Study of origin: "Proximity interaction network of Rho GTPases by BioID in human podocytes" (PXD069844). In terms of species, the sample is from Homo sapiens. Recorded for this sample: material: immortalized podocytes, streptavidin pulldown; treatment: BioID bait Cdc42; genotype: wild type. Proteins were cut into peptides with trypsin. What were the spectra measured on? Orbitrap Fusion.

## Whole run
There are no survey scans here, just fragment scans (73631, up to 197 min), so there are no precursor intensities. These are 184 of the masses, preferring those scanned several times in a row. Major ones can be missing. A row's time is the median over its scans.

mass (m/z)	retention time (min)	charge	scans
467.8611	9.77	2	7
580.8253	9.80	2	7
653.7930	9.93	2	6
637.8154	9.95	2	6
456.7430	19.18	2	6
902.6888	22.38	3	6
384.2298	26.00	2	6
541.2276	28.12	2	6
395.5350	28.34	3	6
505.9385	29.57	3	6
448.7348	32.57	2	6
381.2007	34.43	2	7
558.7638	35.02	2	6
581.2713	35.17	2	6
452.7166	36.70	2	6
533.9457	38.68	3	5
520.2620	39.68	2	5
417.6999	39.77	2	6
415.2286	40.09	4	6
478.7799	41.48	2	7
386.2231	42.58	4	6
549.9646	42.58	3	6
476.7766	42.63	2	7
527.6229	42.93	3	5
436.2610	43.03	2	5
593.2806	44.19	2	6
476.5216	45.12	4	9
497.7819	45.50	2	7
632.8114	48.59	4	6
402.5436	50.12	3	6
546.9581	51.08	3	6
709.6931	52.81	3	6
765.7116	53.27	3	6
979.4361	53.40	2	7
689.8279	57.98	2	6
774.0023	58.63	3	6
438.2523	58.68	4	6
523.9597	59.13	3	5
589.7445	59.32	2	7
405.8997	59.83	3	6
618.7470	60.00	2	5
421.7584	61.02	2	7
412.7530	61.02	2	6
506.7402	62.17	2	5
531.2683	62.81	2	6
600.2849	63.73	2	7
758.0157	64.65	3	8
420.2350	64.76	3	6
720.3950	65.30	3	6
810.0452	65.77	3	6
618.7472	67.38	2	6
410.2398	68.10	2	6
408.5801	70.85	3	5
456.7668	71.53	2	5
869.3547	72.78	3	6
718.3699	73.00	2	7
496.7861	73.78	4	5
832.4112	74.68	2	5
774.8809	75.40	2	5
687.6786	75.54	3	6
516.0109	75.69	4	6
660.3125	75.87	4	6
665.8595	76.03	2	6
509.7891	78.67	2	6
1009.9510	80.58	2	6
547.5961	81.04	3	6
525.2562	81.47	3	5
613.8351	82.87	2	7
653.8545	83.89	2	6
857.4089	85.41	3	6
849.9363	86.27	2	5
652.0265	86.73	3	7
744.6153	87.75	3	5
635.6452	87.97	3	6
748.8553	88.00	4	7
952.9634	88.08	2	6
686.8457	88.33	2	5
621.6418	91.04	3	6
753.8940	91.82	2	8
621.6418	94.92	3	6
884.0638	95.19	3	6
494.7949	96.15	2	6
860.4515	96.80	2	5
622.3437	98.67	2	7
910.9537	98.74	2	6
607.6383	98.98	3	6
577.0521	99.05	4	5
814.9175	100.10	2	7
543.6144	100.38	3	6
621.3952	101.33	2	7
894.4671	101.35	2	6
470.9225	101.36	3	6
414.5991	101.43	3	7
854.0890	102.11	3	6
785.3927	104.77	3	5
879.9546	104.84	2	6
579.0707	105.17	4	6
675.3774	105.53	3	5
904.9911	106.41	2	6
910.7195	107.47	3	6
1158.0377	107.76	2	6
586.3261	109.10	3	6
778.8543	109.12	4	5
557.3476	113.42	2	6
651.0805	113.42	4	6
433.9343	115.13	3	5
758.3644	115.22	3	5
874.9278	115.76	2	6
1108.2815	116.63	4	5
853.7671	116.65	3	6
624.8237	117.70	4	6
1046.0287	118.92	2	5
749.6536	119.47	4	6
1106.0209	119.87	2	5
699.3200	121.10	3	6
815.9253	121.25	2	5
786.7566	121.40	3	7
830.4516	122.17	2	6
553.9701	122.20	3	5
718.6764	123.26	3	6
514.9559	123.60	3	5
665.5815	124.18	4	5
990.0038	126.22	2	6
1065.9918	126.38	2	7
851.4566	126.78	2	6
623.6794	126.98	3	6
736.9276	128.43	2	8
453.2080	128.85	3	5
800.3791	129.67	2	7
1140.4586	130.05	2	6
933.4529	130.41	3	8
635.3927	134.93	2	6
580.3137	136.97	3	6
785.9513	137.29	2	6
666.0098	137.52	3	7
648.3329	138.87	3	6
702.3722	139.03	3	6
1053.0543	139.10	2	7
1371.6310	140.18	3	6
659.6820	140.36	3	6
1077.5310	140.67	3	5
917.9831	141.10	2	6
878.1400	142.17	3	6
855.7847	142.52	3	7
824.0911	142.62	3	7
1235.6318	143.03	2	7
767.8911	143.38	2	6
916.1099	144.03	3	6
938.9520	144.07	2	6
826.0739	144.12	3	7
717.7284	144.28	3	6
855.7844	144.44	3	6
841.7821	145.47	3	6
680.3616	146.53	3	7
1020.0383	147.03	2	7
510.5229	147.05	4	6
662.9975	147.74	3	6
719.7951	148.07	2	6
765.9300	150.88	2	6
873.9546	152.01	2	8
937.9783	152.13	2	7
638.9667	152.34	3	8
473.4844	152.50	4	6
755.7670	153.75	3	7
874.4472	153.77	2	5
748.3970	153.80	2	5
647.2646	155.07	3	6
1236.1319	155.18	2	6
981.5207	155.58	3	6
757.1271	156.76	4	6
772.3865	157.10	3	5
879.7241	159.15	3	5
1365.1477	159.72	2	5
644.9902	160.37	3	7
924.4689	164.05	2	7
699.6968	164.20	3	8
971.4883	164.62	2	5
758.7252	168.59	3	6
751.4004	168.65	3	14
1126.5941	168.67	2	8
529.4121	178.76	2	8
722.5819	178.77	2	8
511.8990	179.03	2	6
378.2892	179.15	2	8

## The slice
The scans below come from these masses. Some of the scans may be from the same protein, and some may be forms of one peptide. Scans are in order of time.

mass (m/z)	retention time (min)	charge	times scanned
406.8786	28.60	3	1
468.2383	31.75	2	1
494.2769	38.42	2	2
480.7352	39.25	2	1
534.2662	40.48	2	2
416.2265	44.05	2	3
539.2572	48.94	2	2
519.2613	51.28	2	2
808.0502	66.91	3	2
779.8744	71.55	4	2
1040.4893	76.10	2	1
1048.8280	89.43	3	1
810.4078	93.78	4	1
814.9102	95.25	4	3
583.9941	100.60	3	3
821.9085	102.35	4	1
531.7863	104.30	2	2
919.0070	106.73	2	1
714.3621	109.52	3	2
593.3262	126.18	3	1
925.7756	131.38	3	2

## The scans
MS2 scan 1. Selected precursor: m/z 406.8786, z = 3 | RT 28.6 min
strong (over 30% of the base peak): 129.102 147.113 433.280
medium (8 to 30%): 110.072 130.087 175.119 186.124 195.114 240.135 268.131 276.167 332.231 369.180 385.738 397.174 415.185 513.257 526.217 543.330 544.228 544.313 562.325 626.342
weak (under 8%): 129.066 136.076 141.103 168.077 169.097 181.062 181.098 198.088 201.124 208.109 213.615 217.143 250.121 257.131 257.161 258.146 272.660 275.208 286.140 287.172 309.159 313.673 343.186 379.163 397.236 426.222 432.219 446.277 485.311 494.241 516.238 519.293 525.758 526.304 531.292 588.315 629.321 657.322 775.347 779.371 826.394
Possible identities:
1. (fo)-EKEELETGKK 0.85
From: Eukaryotic translation initiation factor 5B (EIF5B, O60841)
Marked peaks:
y1: 147.113
y2: 275.208
y3: 332.231
y4: 433.280
y4^2: 217.143
y5: 562.325
y9^2: 531.292
b2: 286.140
b3: 415.185
b4: 544.228
b5: 657.322
y1-H2O: 129.102
y1-NH3: 130.087
y5-H2O: 544.313
y5-H2O^2: 272.660
b2-H2O: 268.131
b3-H2O: 397.174
b4-H2O: 526.217
a2: 258.146
a5: 629.321
int(TGK): 287.172

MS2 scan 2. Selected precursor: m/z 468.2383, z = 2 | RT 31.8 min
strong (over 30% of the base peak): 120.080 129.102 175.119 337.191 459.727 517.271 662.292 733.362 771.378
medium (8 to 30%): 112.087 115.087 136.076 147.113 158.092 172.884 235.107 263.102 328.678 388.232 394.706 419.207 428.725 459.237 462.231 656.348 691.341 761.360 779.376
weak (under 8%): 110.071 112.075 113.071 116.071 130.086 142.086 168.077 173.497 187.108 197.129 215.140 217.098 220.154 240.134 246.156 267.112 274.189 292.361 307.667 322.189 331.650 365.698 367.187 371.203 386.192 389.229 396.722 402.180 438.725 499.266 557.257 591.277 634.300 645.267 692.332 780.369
Possible identities:
1. FDRENVR 0.99
From: Eukaryotic translation initiation factor 5B (EIF5B, O60841)
Marked peaks:
y1: 175.119
y2: 274.189
y3: 388.232
y4: 517.271
y5^2: 337.191
y6^2: 394.706
b2: 263.102
b3: 419.207
b5: 662.292
b5^2: 331.650
b6: 761.360
y1-NH3: 158.092
y3-NH3: 371.203
y4-H2O: 499.266
y5-NH3: 656.348
y5-NH3^2: 328.678
y6-NH3: 771.378
y6-NH3^2: 386.192
b3-NH3: 402.180
b5-NH3: 645.267
a2: 235.107
a5: 634.300
a6: 733.362
precursor-H2O^2: 459.237
precursor-NH3^2: 459.727
immonium R-NH3: 112.087
immonium F: 120.080

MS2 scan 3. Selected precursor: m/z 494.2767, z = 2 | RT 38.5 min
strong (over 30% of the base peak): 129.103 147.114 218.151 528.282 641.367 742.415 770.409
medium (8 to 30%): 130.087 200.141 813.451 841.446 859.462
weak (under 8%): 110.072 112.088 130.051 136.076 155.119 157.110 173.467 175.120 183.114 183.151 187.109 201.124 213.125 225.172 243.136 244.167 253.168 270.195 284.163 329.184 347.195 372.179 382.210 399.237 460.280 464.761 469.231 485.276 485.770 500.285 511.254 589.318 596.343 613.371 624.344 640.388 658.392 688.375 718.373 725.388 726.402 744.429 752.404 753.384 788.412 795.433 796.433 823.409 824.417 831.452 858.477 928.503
Possible identities:
1. RLEELEAK 0.99
From: Eukaryotic translation initiation factor 5B (EIF5B, O60841)
Marked peaks:
y1: 147.114
y2: 218.151
y3: 347.195
y4: 460.280
y5: 589.318
y6: 718.373
y7: 831.452
b2: 270.195
b3: 399.237
b4: 528.282
b5: 641.367
b6: 770.409
b7: 841.446
y1-H2O: 129.103
y1-NH3: 130.087
y2-H2O: 200.141
y2-NH3: 201.124
y3-H2O: 329.184
y7-H2O: 813.451
b2-NH3: 253.168
b3-NH3: 382.210
b4-NH3: 511.254
b5-NH3: 624.344
b6-H2O: 752.404
b6-NH3: 753.384
b7-NH3: 824.417
a4: 500.285
a5: 613.371
a6: 742.415
precursor-H2O^2: 485.276
precursor-NH3^2: 485.770
int(LE): 243.136
int(LEE): 372.179
immonium R-NH3: 112.088

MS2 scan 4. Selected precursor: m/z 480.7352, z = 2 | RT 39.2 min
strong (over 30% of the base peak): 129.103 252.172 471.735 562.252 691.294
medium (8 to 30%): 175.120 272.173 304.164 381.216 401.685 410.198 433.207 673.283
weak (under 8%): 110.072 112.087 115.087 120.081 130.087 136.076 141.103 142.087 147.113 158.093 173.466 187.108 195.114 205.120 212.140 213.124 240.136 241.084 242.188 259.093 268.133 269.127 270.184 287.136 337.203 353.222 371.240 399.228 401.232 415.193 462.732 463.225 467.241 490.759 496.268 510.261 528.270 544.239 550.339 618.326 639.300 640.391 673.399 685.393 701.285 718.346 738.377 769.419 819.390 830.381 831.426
Possible identities:
1. (fo)-LKEEEER 0.90
From: Eukaryotic translation initiation factor 5B (EIF5B, O60841) (or a close relative)
Marked peaks:
y1: 175.120
y2: 304.164
y3: 433.207
y4: 562.252
y5: 691.294
y6: 819.390
y6^2: 410.198
b1: 142.087
b2: 270.184
b3: 399.228
b4: 528.270
y1-NH3: 158.093
y2-NH3: 287.136
y3-H2O: 415.193
y4-H2O: 544.239
y5-H2O: 673.283
y6-NH3^2: 401.685
b2-H2O: 252.172
b3-H2O: 381.216
b4-H2O: 510.261
b5-H2O: 639.300
a2: 242.188
precursor-H2O^2: 471.735
int(EE-H2O): 241.084
int(EE): 259.093
immonium R-NH3: 112.087

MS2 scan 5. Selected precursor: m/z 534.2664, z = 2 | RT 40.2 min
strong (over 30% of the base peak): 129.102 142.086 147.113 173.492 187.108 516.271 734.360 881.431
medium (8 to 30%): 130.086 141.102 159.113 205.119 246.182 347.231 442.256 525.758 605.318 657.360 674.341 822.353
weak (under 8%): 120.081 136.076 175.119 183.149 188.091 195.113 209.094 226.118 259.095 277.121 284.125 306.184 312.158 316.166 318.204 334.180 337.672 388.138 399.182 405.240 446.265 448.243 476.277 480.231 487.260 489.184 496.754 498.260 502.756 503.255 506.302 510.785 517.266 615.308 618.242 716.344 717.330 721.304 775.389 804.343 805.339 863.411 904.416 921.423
Possible identities:
1. K(cm)FEEETVK 0.75
From: Eukaryotic translation initiation factor 5B (EIF5B, O60841), if the peptide is right
Marked peaks:
y1: 147.113
y2: 246.182
y3: 347.231
y4: 476.277
y5: 605.318
y6: 734.360
y7: 881.431
b2: 334.180
b5: 721.304
b6: 822.353
b7: 921.423
y1-H2O: 129.102
y1-NH3: 130.086
y6-H2O: 716.344
y6-NH3: 717.330
y7-H2O: 863.411
b2-H2O: 316.166
b6-H2O: 804.343
b6-NH3: 805.339
a1: 159.113
a2: 306.184
precursor-NH3^2: 525.758
int(EEE): 388.138
int(EEET): 489.184
immonium F: 120.081

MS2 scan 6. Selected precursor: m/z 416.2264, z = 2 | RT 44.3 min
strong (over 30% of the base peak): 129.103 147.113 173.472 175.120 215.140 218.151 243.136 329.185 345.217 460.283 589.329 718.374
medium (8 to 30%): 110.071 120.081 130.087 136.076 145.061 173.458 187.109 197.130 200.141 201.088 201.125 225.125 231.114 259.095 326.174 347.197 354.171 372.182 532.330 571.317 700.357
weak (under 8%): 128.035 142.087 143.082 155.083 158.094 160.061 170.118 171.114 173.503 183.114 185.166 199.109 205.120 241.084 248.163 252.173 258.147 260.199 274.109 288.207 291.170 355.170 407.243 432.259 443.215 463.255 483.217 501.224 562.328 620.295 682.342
Possible identities:
1. LEELEAK 0.50
2. LEEIEAK 0.50
I/L variants: identical fragment masses.
From: Eukaryotic translation initiation factor 5B (EIF5B, O60841) (or a close relative)
Marked peaks, assuming the first:
y1: 147.113
y2: 218.151
y3: 347.197
y4: 460.283
y5: 589.329
y6: 718.374
b2: 243.136
b3: 372.182
y1-H2O: 129.103
y1-NH3: 130.087
y2-H2O: 200.141
y2-NH3: 201.125
y3-H2O: 329.185
y5-H2O: 571.317
y6-H2O: 700.357
b2-H2O: 225.125
b3-H2O: 354.171
a2: 215.140
int(EA): 201.088
int(EE-H2O): 241.084
int(EE): 259.095
int(EELE): 501.224

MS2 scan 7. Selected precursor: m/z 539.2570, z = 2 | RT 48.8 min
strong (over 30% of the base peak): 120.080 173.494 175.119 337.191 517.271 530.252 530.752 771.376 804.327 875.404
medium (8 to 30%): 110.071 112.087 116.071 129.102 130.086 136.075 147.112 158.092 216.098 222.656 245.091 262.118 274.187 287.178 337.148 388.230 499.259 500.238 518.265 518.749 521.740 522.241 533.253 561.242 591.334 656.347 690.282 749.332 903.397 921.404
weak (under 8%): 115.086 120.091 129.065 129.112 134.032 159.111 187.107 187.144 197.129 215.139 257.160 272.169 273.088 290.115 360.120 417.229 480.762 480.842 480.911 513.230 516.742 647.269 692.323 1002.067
Compared with scan 2, the neutral mass is about 142.04 Da heavier. The peaks in common include scan 2's y1, y2, y3, y4 and y5^2. Moved by the same mass: scan 2's b3 to 561.242 (b4 here), b5 to 804.327 (b6 here), b6 to 903.397 (b7 here).
Possible identities:
1. (fo)-NFDRENVR 0.85
From: Eukaryotic translation initiation factor 5B (EIF5B, O60841)
Marked peaks:
y1: 175.119
y2: 274.187
y3: 388.230
y4: 517.271
y5^2: 337.191
b2: 290.115
b4: 561.242
b5: 690.282
b6: 804.327
b7: 903.397
y1-NH3: 158.092
y2-NH3: 257.160
y4-H2O: 499.259
y5-NH3: 656.347
y6-NH3: 771.376
b2-NH3: 273.088
a2: 262.118
a7: 875.404
precursor-H2O^2: 530.252
precursor-NH3^2: 530.752
immonium R-NH3: 112.087
immonium F: 120.080
immonium R: 129.112

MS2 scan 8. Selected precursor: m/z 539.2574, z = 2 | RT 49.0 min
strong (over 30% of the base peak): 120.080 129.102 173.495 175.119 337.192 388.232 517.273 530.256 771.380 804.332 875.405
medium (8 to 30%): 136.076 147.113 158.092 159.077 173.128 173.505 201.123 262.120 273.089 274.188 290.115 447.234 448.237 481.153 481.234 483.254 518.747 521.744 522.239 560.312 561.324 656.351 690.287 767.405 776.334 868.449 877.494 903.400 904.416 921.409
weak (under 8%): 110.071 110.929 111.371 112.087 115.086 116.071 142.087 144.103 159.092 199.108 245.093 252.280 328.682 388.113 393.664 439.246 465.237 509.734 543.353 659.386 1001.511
The same precursor as scan 7 and at about the same time. Recurring here: scan 7's b5, b6, b7, y1, y2, y3, y4 and y5^2.
Possible identities:
1. (fo)-NFDRENVR 0.65
From: Eukaryotic translation initiation factor 5B (EIF5B, O60841), if the peptide is right
Marked peaks:
y1: 175.119
y2: 274.188
y3: 388.232
y4: 517.273
y5^2: 337.192
b2: 290.115
b5: 690.287
b6: 804.332
b7: 903.400
y1-NH3: 158.092
y5-NH3: 656.351
y5-NH3^2: 328.682
y6-NH3: 771.380
b2-NH3: 273.089
b3-NH3: 388.113
b6-H2O^2: 393.664
a2: 262.120
a6: 776.334
a7: 875.405
precursor-H2O^2: 530.256
immonium R-NH3: 112.087
immonium F: 120.080

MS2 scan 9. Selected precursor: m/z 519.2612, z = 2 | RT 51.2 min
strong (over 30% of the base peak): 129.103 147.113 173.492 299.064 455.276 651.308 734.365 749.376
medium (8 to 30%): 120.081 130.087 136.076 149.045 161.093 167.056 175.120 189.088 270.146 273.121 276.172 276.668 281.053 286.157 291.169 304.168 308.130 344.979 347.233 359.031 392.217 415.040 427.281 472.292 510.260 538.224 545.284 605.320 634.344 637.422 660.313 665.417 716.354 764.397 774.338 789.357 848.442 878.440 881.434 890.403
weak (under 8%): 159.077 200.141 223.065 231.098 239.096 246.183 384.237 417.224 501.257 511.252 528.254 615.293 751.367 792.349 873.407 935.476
Possible identities:
1. (fo)-KFEEETVK 0.80
2. K(fo)FEEETVK 0.10
The doubt is over which residue is modified.
From: Eukaryotic translation initiation factor 5B (EIF5B, O60841)
Marked peaks, assuming the first:
y1: 147.113
y2: 246.183
y3: 347.233
y5: 605.320
y6: 734.365
y7: 881.434
b2: 304.168
b6: 792.349
y1-NH3: 130.087
y6-H2O: 716.354
b2-H2O: 286.157
b4-NH3^2: 273.121
b6-H2O: 774.338
b7-H2O: 873.407
a1: 129.103
a2: 276.172
precursor-H2O^2: 510.260
immonium F: 120.081

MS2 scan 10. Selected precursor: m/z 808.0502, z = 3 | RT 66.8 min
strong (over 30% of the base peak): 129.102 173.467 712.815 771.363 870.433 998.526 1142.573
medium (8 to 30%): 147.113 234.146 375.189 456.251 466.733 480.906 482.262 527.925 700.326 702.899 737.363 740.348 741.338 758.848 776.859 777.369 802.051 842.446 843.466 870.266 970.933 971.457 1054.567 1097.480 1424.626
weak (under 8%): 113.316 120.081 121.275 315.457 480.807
Possible identities:
1. (fo)-ADRETVAVKPTENNEEEFTSK 0.65
2. ADRET(fo)VAVKPTENNEEEFTSK 0.05
The doubt is over which residue is modified.
From: Eukaryotic translation initiation factor 5B (EIF5B, O60841), if the peptide is right
Marked peaks, assuming the first:
y1: 147.113
y2: 234.146
y4: 482.262
y6: 740.348
y9: 1097.480
y12: 1424.626
y12^2: 712.815
y13^2: 776.859
b6: 700.326
b7: 771.363
b8: 870.433
b9: 998.526
b17^2: 970.933
y1-H2O: 129.102
precursor-H2O^3: 802.051
immonium F: 120.081

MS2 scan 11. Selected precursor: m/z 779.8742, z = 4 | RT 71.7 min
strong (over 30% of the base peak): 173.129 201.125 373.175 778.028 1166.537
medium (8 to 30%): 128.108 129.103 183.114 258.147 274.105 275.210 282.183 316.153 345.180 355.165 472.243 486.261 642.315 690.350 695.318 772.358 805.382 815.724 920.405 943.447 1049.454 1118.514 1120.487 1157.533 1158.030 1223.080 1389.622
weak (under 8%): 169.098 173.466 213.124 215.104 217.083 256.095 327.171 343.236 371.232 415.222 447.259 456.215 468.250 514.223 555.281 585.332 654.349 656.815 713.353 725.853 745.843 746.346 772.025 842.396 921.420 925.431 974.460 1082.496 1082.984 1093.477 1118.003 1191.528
Possible identities:
1. VTVDTGVIPASEEKAETPTAAEDDNEGDKK 0.99
From: Eukaryotic translation initiation factor 5B (EIF5B, O60841)
Marked peaks:
y2: 275.210
y4: 447.259
y6: 690.350
y7: 805.382
y8: 920.405
y9: 1049.454
y10: 1120.487
y11: 1191.528
y13: 1389.622
y13^2: 695.318
y14^2: 745.843
y18^2: 974.460
y20^2: 1082.496
y21^2: 1118.003
y22^2: 1166.537
y22^3: 778.028
y23^2: 1223.080
y23^3: 815.724
b2: 201.125
b4: 415.222
y1-H2O: 129.103
y22-H2O^2: 1157.533
y22-NH3^2: 1158.030
b2-H2O: 183.114
b3-H2O: 282.183
b6-H2O: 555.281
b7-H2O: 654.349
a2: 173.129
int(PA): 169.098
int(VD): 215.104
int(DT): 217.083
int(DTG-H2O): 256.095
int(EK): 258.147
int(DTG): 274.105
int(TVD): 316.153
int(TGVI): 371.232
int(VDTG): 373.175
int(PASEE): 514.223
int(PASEEK): 642.315
y14^2 isotope: 746.346
y21^2 isotope: 1118.514

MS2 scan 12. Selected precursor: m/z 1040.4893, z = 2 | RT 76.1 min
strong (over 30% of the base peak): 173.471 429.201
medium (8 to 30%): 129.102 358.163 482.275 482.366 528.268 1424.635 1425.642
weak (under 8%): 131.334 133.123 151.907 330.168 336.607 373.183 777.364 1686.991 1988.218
Possible identities:
1. (fo)-ETVAVKPTENNEEEFTSK 0.40
From: Eukaryotic translation initiation factor 5B (EIF5B, O60841), if the peptide is right
Marked peaks:
y12: 1424.635
b3: 358.163
b4: 429.201
b5: 528.268
y1-H2O: 129.102
a3: 330.168
y12 isotope: 1425.642

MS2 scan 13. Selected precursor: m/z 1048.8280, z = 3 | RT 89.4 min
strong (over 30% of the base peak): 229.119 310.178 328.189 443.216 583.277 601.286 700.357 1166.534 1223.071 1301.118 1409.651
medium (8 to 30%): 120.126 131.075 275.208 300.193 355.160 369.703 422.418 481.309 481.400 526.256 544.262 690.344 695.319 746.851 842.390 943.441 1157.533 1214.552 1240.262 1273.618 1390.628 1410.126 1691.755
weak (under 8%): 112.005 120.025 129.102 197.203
Possible identities:
1. (fo)-VTVDTGVIPASEEKAETPTAAEDDNEGDKK 0.40
From: Eukaryotic translation initiation factor 5B (EIF5B, O60841), if the peptide is right
Marked peaks:
y2: 275.208
y6: 690.344
y13^2: 695.319
y22^2: 1166.534
y23^2: 1223.071
y25^2: 1301.118
b2: 229.119
b3: 328.189
b4: 443.216
b5: 544.262
b6: 601.286
b7: 700.357
y1-H2O: 129.102
y22-H2O^2: 1157.533
y23-NH3^2: 1214.552
b3-H2O: 310.178
b5-H2O: 526.256
b6-H2O: 583.277
a3: 300.193

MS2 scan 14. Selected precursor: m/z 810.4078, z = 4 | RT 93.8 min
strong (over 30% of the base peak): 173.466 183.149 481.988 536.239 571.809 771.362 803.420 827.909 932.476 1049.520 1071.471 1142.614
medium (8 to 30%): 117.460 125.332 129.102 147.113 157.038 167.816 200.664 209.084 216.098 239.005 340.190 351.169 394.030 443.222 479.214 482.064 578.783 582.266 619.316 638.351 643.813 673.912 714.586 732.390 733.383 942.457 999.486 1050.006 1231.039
Possible identities:
1. HTHVQD(-h2o)GEAGGITQQIGATNVPLEAINEQTK 0.25
2. HT(-h2o)HVQDGEAGGITQQIGATNVPLEAINEQTK 0.15
The doubt is over which residue is modified.
From: Eukaryotic translation initiation factor 5B (EIF5B, O60841), if the peptide is right
Marked peaks, assuming the first:
y1: 147.113
y5: 619.316
y6: 732.390
y7: 803.420
y8: 932.476
y10: 1142.614
y10^2: 571.809
b9^2: 479.214
b11: 1071.471
b11^2: 536.239
b15^2: 771.362
b16^2: 827.909
b19^2: 942.457
b20^2: 999.486
y1-H2O: 129.102
int(TN): 216.098
int(PLE): 340.190
int(PLEAIN): 638.351

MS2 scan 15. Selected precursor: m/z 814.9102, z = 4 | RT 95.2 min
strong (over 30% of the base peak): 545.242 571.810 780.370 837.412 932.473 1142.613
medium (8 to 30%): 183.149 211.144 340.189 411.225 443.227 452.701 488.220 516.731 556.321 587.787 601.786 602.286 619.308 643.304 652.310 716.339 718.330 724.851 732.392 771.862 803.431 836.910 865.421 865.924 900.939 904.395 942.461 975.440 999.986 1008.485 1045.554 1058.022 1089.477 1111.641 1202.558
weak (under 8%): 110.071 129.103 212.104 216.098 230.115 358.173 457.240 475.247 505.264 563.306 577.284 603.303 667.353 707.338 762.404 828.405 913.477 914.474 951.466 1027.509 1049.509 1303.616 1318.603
Possible identities:
1. HTHVQDGEAGGITQQIGATNVPLEAINEQTK 0.99
From: Eukaryotic translation initiation factor 5B (EIF5B, O60841)
Marked peaks:
y4: 505.264
y5: 619.308
y6: 732.392
y7: 803.431
y8: 932.473
y9: 1045.554
y10: 1142.613
y10^2: 571.810
b4: 475.247
b5: 603.303
b6: 718.330
b8: 904.395
b8^2: 452.701
b9: 975.440
b9^2: 488.220
b10^2: 516.731
b11: 1089.477
b11^2: 545.242
b12: 1202.558
b12^2: 601.786
b13: 1303.616
b13^2: 652.310
b14^2: 716.339
b15^2: 780.370
b16^2: 836.910
b17^2: 865.421
b17^3: 577.284
b18^2: 900.939
b19^2: 951.466
b20^2: 1008.485
b21^2: 1058.022
y1-H2O: 129.103
y5-NH3: 602.286
b13-H2O^2: 643.304
b14-H2O^2: 707.338
b16-NH3^2: 828.405
b19-H2O^2: 942.461
b21-NH3^2: 1049.509
int(PL-CO): 183.149
int(PL): 211.144
int(TQ-H2O): 212.104
int(TN): 216.098
int(TQ): 230.115
int(PLE): 340.189
int(TQQ): 358.173
int(PLEA): 411.225
immonium H: 110.071
b16^2 isotope: 837.412
b17^2 isotope: 865.924

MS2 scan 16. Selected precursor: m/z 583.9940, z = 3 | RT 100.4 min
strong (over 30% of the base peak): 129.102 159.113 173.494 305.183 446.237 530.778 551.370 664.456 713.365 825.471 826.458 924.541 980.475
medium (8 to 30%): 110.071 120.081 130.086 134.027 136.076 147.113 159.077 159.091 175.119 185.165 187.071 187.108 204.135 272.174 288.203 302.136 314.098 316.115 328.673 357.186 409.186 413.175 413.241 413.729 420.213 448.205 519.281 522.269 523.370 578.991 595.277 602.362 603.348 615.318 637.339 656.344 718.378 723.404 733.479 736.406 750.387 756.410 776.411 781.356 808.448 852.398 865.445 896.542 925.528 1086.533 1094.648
Possible identities:
1. LRAPIIC(cm)VLGHVDTGK 0.99
From: Eukaryotic translation initiation factor 5B (EIF5B, O60841)
Marked peaks:
y1: 147.113
y2: 204.135
y3: 305.183
y4: 420.213
y5: 519.281
y6: 656.344
y6^2: 328.673
y7: 713.365
y7^2: 357.186
y8: 826.458
y8^2: 413.729
y9: 925.528
y10: 1086.533
b5: 551.370
b6: 664.456
b7: 825.471
b7^2: 413.241
b8: 924.541
b10: 1094.648
b13^2: 723.404
y1-H2O: 129.102
y1-NH3: 130.086
y2-NH3: 187.108
b7-NH3: 808.448
a8: 896.542
int(GHVD): 409.186
immonium H: 110.071

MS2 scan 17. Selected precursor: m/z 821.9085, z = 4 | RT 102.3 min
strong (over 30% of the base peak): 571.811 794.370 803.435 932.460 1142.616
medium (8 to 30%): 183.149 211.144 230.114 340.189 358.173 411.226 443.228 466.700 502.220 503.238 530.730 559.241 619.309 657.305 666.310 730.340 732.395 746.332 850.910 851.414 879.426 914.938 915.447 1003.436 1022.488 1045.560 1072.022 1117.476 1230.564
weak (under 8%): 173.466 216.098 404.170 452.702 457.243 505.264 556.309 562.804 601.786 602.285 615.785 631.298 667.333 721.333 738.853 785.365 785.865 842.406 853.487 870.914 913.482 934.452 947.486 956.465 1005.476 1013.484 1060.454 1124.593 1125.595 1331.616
Against scan 15, the neutral mass is about 27.99 Da heavier. Shared peaks include scan 15's y4, y5, y6, y7, y9, y10 and y10^2. Moved by the same mass, divided by the ion's charge: scan 15's b4 to 503.238, b5 to 631.298, b6 to 746.332, b8^2 to 466.700, b9 to 1003.436.
Possible identities:
1. (fo)-HTHVQDGEAGGITQQIGATNVPLEAINEQTK 0.65
2. HT(fo)HVQDGEAGGITQQIGATNVPLEAINEQTK 0.10
The doubt is over which residue is modified.
From: Eukaryotic translation initiation factor 5B (EIF5B, O60841), if the peptide is right
Marked peaks, assuming the first:
y4: 505.264
y5: 619.309
y6: 732.395
y7: 803.435
y9: 1045.560
y10: 1142.616
y10^2: 571.811
b3: 404.170
b4: 503.238
b5: 631.298
b6: 746.332
b8^2: 466.700
b9: 1003.436
b9^2: 502.220
b10: 1060.454
b10^2: 530.730
b11: 1117.476
b11^2: 559.241
b12: 1230.564
b12^2: 615.785
b13: 1331.616
b13^2: 666.310
b14^2: 730.340
b15^2: 794.370
b16^2: 850.910
b17^2: 879.426
b18^2: 914.938
b20^2: 1022.488
b21^2: 1072.022
y5-NH3: 602.285
y8-NH3: 915.447
y10-H2O: 1124.593
y10-NH3: 1125.595
y10-H2O^2: 562.804
b13-H2O^2: 657.305
b14-H2O^2: 721.333
b15-H2O^2: 785.365
b15-NH3^2: 785.865
b16-NH3^2: 842.406
b17-NH3^2: 870.914
b19-H2O^2: 956.465
b20-H2O^2: 1013.484
int(PL-CO): 183.149
int(PL): 211.144
int(TN): 216.098
int(TQ): 230.114
int(PLE): 340.189
int(TQQ): 358.173
int(PLEA): 411.226
b16^2 isotope: 851.414

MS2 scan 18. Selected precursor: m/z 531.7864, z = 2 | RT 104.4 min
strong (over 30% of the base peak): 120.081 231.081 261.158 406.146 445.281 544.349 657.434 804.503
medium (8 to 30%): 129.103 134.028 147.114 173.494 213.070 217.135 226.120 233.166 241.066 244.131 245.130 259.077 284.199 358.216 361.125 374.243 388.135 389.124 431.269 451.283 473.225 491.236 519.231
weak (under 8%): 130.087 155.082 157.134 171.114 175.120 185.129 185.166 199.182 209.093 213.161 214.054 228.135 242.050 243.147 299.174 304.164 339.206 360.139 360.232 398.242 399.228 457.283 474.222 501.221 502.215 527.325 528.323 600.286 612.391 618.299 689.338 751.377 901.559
Possible identities:
1. C(cm)PFIVALNK 0.99
From: Eukaryotic translation initiation factor 5B (EIF5B, O60841)
Marked peaks:
y1: 147.114
y2: 261.158
y3: 374.243
y4: 445.281
y5: 544.349
y6: 657.434
y7: 804.503
y8: 901.559
y8^2: 451.283
b2: 259.077
b3: 406.146
b4: 519.231
b5: 618.299
b6: 689.338
y1-H2O: 129.103
y1-NH3: 130.087
y2-H2O: 243.147
y2-NH3: 244.131
y5-NH3: 527.325
b2-H2O: 241.066
b3-H2O: 388.135
b4-H2O: 501.221
b5-H2O: 600.286
a1: 134.028
a2: 231.081
a4: 491.236
int(AL-CO): 157.134
int(VA): 171.114
int(AL): 185.129
int(IV-CO): 185.166
int(IV): 213.161
int(PF-CO): 217.135
int(LN): 228.135
int(PF): 245.130
int(IVA): 284.199
int(ALN): 299.174
int(PFI): 358.216
int(FIV): 360.232
int(VALN): 398.242
int(FIVA): 431.269
int(PFIV): 457.283
int(PFIVA): 528.323
immonium F: 120.081

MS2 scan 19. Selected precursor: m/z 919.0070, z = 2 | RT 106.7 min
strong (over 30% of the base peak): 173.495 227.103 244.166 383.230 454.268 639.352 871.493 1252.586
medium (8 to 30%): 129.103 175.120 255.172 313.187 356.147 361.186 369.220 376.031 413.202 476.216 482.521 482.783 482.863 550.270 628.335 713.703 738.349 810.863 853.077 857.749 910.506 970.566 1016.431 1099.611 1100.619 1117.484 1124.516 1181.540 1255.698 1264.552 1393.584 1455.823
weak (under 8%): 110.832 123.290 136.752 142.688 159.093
Possible identities:
1. (fo)-LLQAQGVEVPSKDSLPK 0.90
From: Eukaryotic translation initiation factor 5B (EIF5B, O60841)
Marked peaks:
y2: 244.166
y8: 871.493
y9: 970.566
y10: 1099.611
y12: 1255.698
b2: 255.172
b3: 383.230
b4: 454.268
b6: 639.352
y1-H2O: 129.103
precursor-NH3^2: 910.506
int(LQA): 313.187
int(PSKDSL): 628.335
y10 isotope: 1100.619

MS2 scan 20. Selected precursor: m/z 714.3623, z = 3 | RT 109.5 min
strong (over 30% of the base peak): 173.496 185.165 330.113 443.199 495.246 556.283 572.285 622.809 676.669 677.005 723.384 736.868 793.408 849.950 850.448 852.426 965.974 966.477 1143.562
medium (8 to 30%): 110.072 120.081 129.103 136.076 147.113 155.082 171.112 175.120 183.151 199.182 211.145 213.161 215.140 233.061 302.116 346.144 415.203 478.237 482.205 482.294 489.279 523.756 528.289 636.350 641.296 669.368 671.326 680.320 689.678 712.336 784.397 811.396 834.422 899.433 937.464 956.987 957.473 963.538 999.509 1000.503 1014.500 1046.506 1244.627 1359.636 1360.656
Possible identities:
1. (fo)-IPGM(ox)LIIDTPGHESFSNLR 0.25
From: Eukaryotic translation initiation factor 5B (EIF5B, O60841), if the peptide is right
Marked peaks:
y1: 175.120
y4: 489.279
y5: 636.350
y6: 723.384
y7: 852.426
y8^2: 495.246
y9: 1046.506
y9^2: 523.756
y10: 1143.562
y10^2: 572.285
y11^2: 622.809
y12: 1359.636
y12^2: 680.320
y13^2: 736.868
y14^2: 793.408
y15^2: 849.950
y18^2: 1000.503
b4: 443.199
b5: 556.283
b6: 669.368
y7-H2O: 834.422
y14-H2O^2: 784.397
a2: 211.145
a4: 415.203
a5: 528.289
int(PG): 155.082
int(PGM(ox)): 302.116
immonium H: 110.072
immonium F: 120.081
y15^2 isotope: 850.448

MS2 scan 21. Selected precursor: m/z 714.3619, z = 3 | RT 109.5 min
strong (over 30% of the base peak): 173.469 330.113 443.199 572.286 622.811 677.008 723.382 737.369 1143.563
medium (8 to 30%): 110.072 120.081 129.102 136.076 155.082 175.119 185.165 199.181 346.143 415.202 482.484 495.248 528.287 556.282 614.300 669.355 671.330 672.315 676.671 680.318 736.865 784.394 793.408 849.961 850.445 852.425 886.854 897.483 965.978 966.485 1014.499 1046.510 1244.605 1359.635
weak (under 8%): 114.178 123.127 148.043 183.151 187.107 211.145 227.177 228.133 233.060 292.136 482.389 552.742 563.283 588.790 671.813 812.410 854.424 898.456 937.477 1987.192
Possible identities: unknown

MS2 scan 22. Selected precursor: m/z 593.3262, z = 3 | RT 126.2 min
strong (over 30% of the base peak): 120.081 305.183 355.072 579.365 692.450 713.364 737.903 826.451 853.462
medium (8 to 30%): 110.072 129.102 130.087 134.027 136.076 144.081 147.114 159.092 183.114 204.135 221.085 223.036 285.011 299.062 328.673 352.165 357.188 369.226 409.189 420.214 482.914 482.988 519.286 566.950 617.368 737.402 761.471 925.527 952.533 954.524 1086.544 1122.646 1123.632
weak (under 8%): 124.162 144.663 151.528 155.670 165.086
Against scan 16, this peptide measures about 28.00 Da heavier. Shared peaks include scan 16's y4, y5, y6^2, y7, y7^2, y8, y9 and y10. Shifted by that mass: that scan's b5 to 579.365, b6 to 692.450, b7 to 853.462, b8 to 952.533, b10 to 1122.646.
Possible identities:
1. (fo)-LRAPIIC(cm)VLGHVDTGK 0.85
From: Eukaryotic translation initiation factor 5B (EIF5B, O60841)
Marked peaks:
y1: 147.114
y2: 204.135
y3: 305.183
y4: 420.214
y5: 519.286
y6^2: 328.673
y7: 713.364
y7^2: 357.188
y8: 826.451
y9: 925.527
y10: 1086.544
b3: 369.226
b5: 579.365
b6: 692.450
b7: 853.462
b8: 952.533
b10: 1122.646
b13^2: 737.402
y1-H2O: 129.102
y1-NH3: 130.087
int(HVD): 352.165
int(GHVD): 409.189
immonium H: 110.072
b13^2 isotope: 737.903

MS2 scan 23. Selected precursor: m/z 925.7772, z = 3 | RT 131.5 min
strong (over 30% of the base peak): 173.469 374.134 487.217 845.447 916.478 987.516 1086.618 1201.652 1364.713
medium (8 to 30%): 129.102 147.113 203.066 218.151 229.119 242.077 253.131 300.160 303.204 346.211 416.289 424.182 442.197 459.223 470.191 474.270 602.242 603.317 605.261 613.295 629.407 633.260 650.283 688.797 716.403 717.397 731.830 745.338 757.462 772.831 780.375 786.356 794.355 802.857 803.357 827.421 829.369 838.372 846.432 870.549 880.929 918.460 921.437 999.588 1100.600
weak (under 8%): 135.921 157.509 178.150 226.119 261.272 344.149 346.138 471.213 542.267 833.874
Possible identities:
1. (fo)-NKSEDSTKDDIDLDALAAEIEGAGAAK 0.75
2. NKS(fo)EDSTKDDIDLDALAAEIEGAGAAK 0.10
The doubt is over which residue is modified.
From: Eukaryotic translation initiation factor 5B (EIF5B, O60841)
Marked peaks, assuming the first:
y1: 147.113
y2: 218.151
y4: 346.211
y6: 474.270
y7: 603.317
y8: 716.403
y9: 845.447
y10: 916.478
y11: 987.516
y12: 1100.600
b4: 487.217
b5: 602.242
b12^2: 688.797
b13^2: 745.338
b14^2: 802.857
b15^2: 838.372
y1-H2O: 129.102
y9-H2O: 827.421
b2-H2O: 253.131
b4-NH3: 470.191
b15-H2O^2: 829.369
b17-H2O^2: 921.437
a4: 459.223
int(DS): 203.066
int(DI): 229.119
int(DDI): 344.149
b14^2 isotope: 803.357

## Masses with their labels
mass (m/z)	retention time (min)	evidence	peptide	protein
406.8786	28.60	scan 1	(fo)-EKEELETGKK	EIF5B
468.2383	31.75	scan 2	FDRENVR	EIF5B
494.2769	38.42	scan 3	RLEELEAK	EIF5B
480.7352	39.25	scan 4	(fo)-LKEEEER	EIF5B (or a close relative)
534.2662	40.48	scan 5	K(cm)FEEETVK (uncertain)	EIF5B, if the peptide is right
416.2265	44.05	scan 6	LEELEAK (I or L uncertain)	EIF5B (or a close relative)
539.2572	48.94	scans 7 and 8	(fo)-NFDRENVR	EIF5B
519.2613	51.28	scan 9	(fo)-KFEEETVK (site uncertain)	EIF5B
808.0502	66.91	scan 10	(fo)-ADRETVAVKPTENNEEEFTSK (uncertain)	EIF5B, if the peptide is right
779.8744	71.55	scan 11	VTVDTGVIPASEEKAETPTAAEDDNEGDKK	EIF5B
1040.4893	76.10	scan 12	(fo)-ETVAVKPTENNEEEFTSK (only a guess)	EIF5B, if the peptide is right
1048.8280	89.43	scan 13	(fo)-VTVDTGVIPASEEKAETPTAAEDDNEGDKK (only a guess)	EIF5B, if the peptide is right
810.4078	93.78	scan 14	HTHVQD(-h2o)GEAGGITQQIGATNVPLEAINEQTK (only a guess)	EIF5B, if the peptide is right
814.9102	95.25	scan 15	HTHVQDGEAGGITQQIGATNVPLEAINEQTK	EIF5B
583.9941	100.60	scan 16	LRAPIIC(cm)VLGHVDTGK	EIF5B
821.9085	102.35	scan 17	(fo)-HTHVQDGEAGGITQQIGATNVPLEAINEQTK (uncertain)	EIF5B, if the peptide is right
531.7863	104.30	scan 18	C(cm)PFIVALNK	EIF5B
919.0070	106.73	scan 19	(fo)-LLQAQGVEVPSKDSLPK	EIF5B
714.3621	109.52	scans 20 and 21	(fo)-IPGM(ox)LIIDTPGHESFSNLR (only a guess)	EIF5B, if the peptide is right
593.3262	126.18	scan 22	(fo)-LRAPIIC(cm)VLGHVDTGK	EIF5B
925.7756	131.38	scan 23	(fo)-NKSEDSTKDDIDLDALAAEIEGAGAAK (site uncertain)	EIF5B

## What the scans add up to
- Scans 1, 2, 3, 4, 6, 7, 9, 11, 15, 16, 18, 19, 22 and 23: 13 peptides of Eukaryotic translation initiation factor 5B (EIF5B, O60841). These scans cover residues 7-33, 255-264, 275-282, 285-314, 351-357, 368-375, 425-441, 629-644, 653-683, 687-694 and 749-757 of its 1220 residues. 2 of the peptides could also come from a close relative. Scans 5, 8, 10, 12, 13, 14, 17 and 20 may belong here too.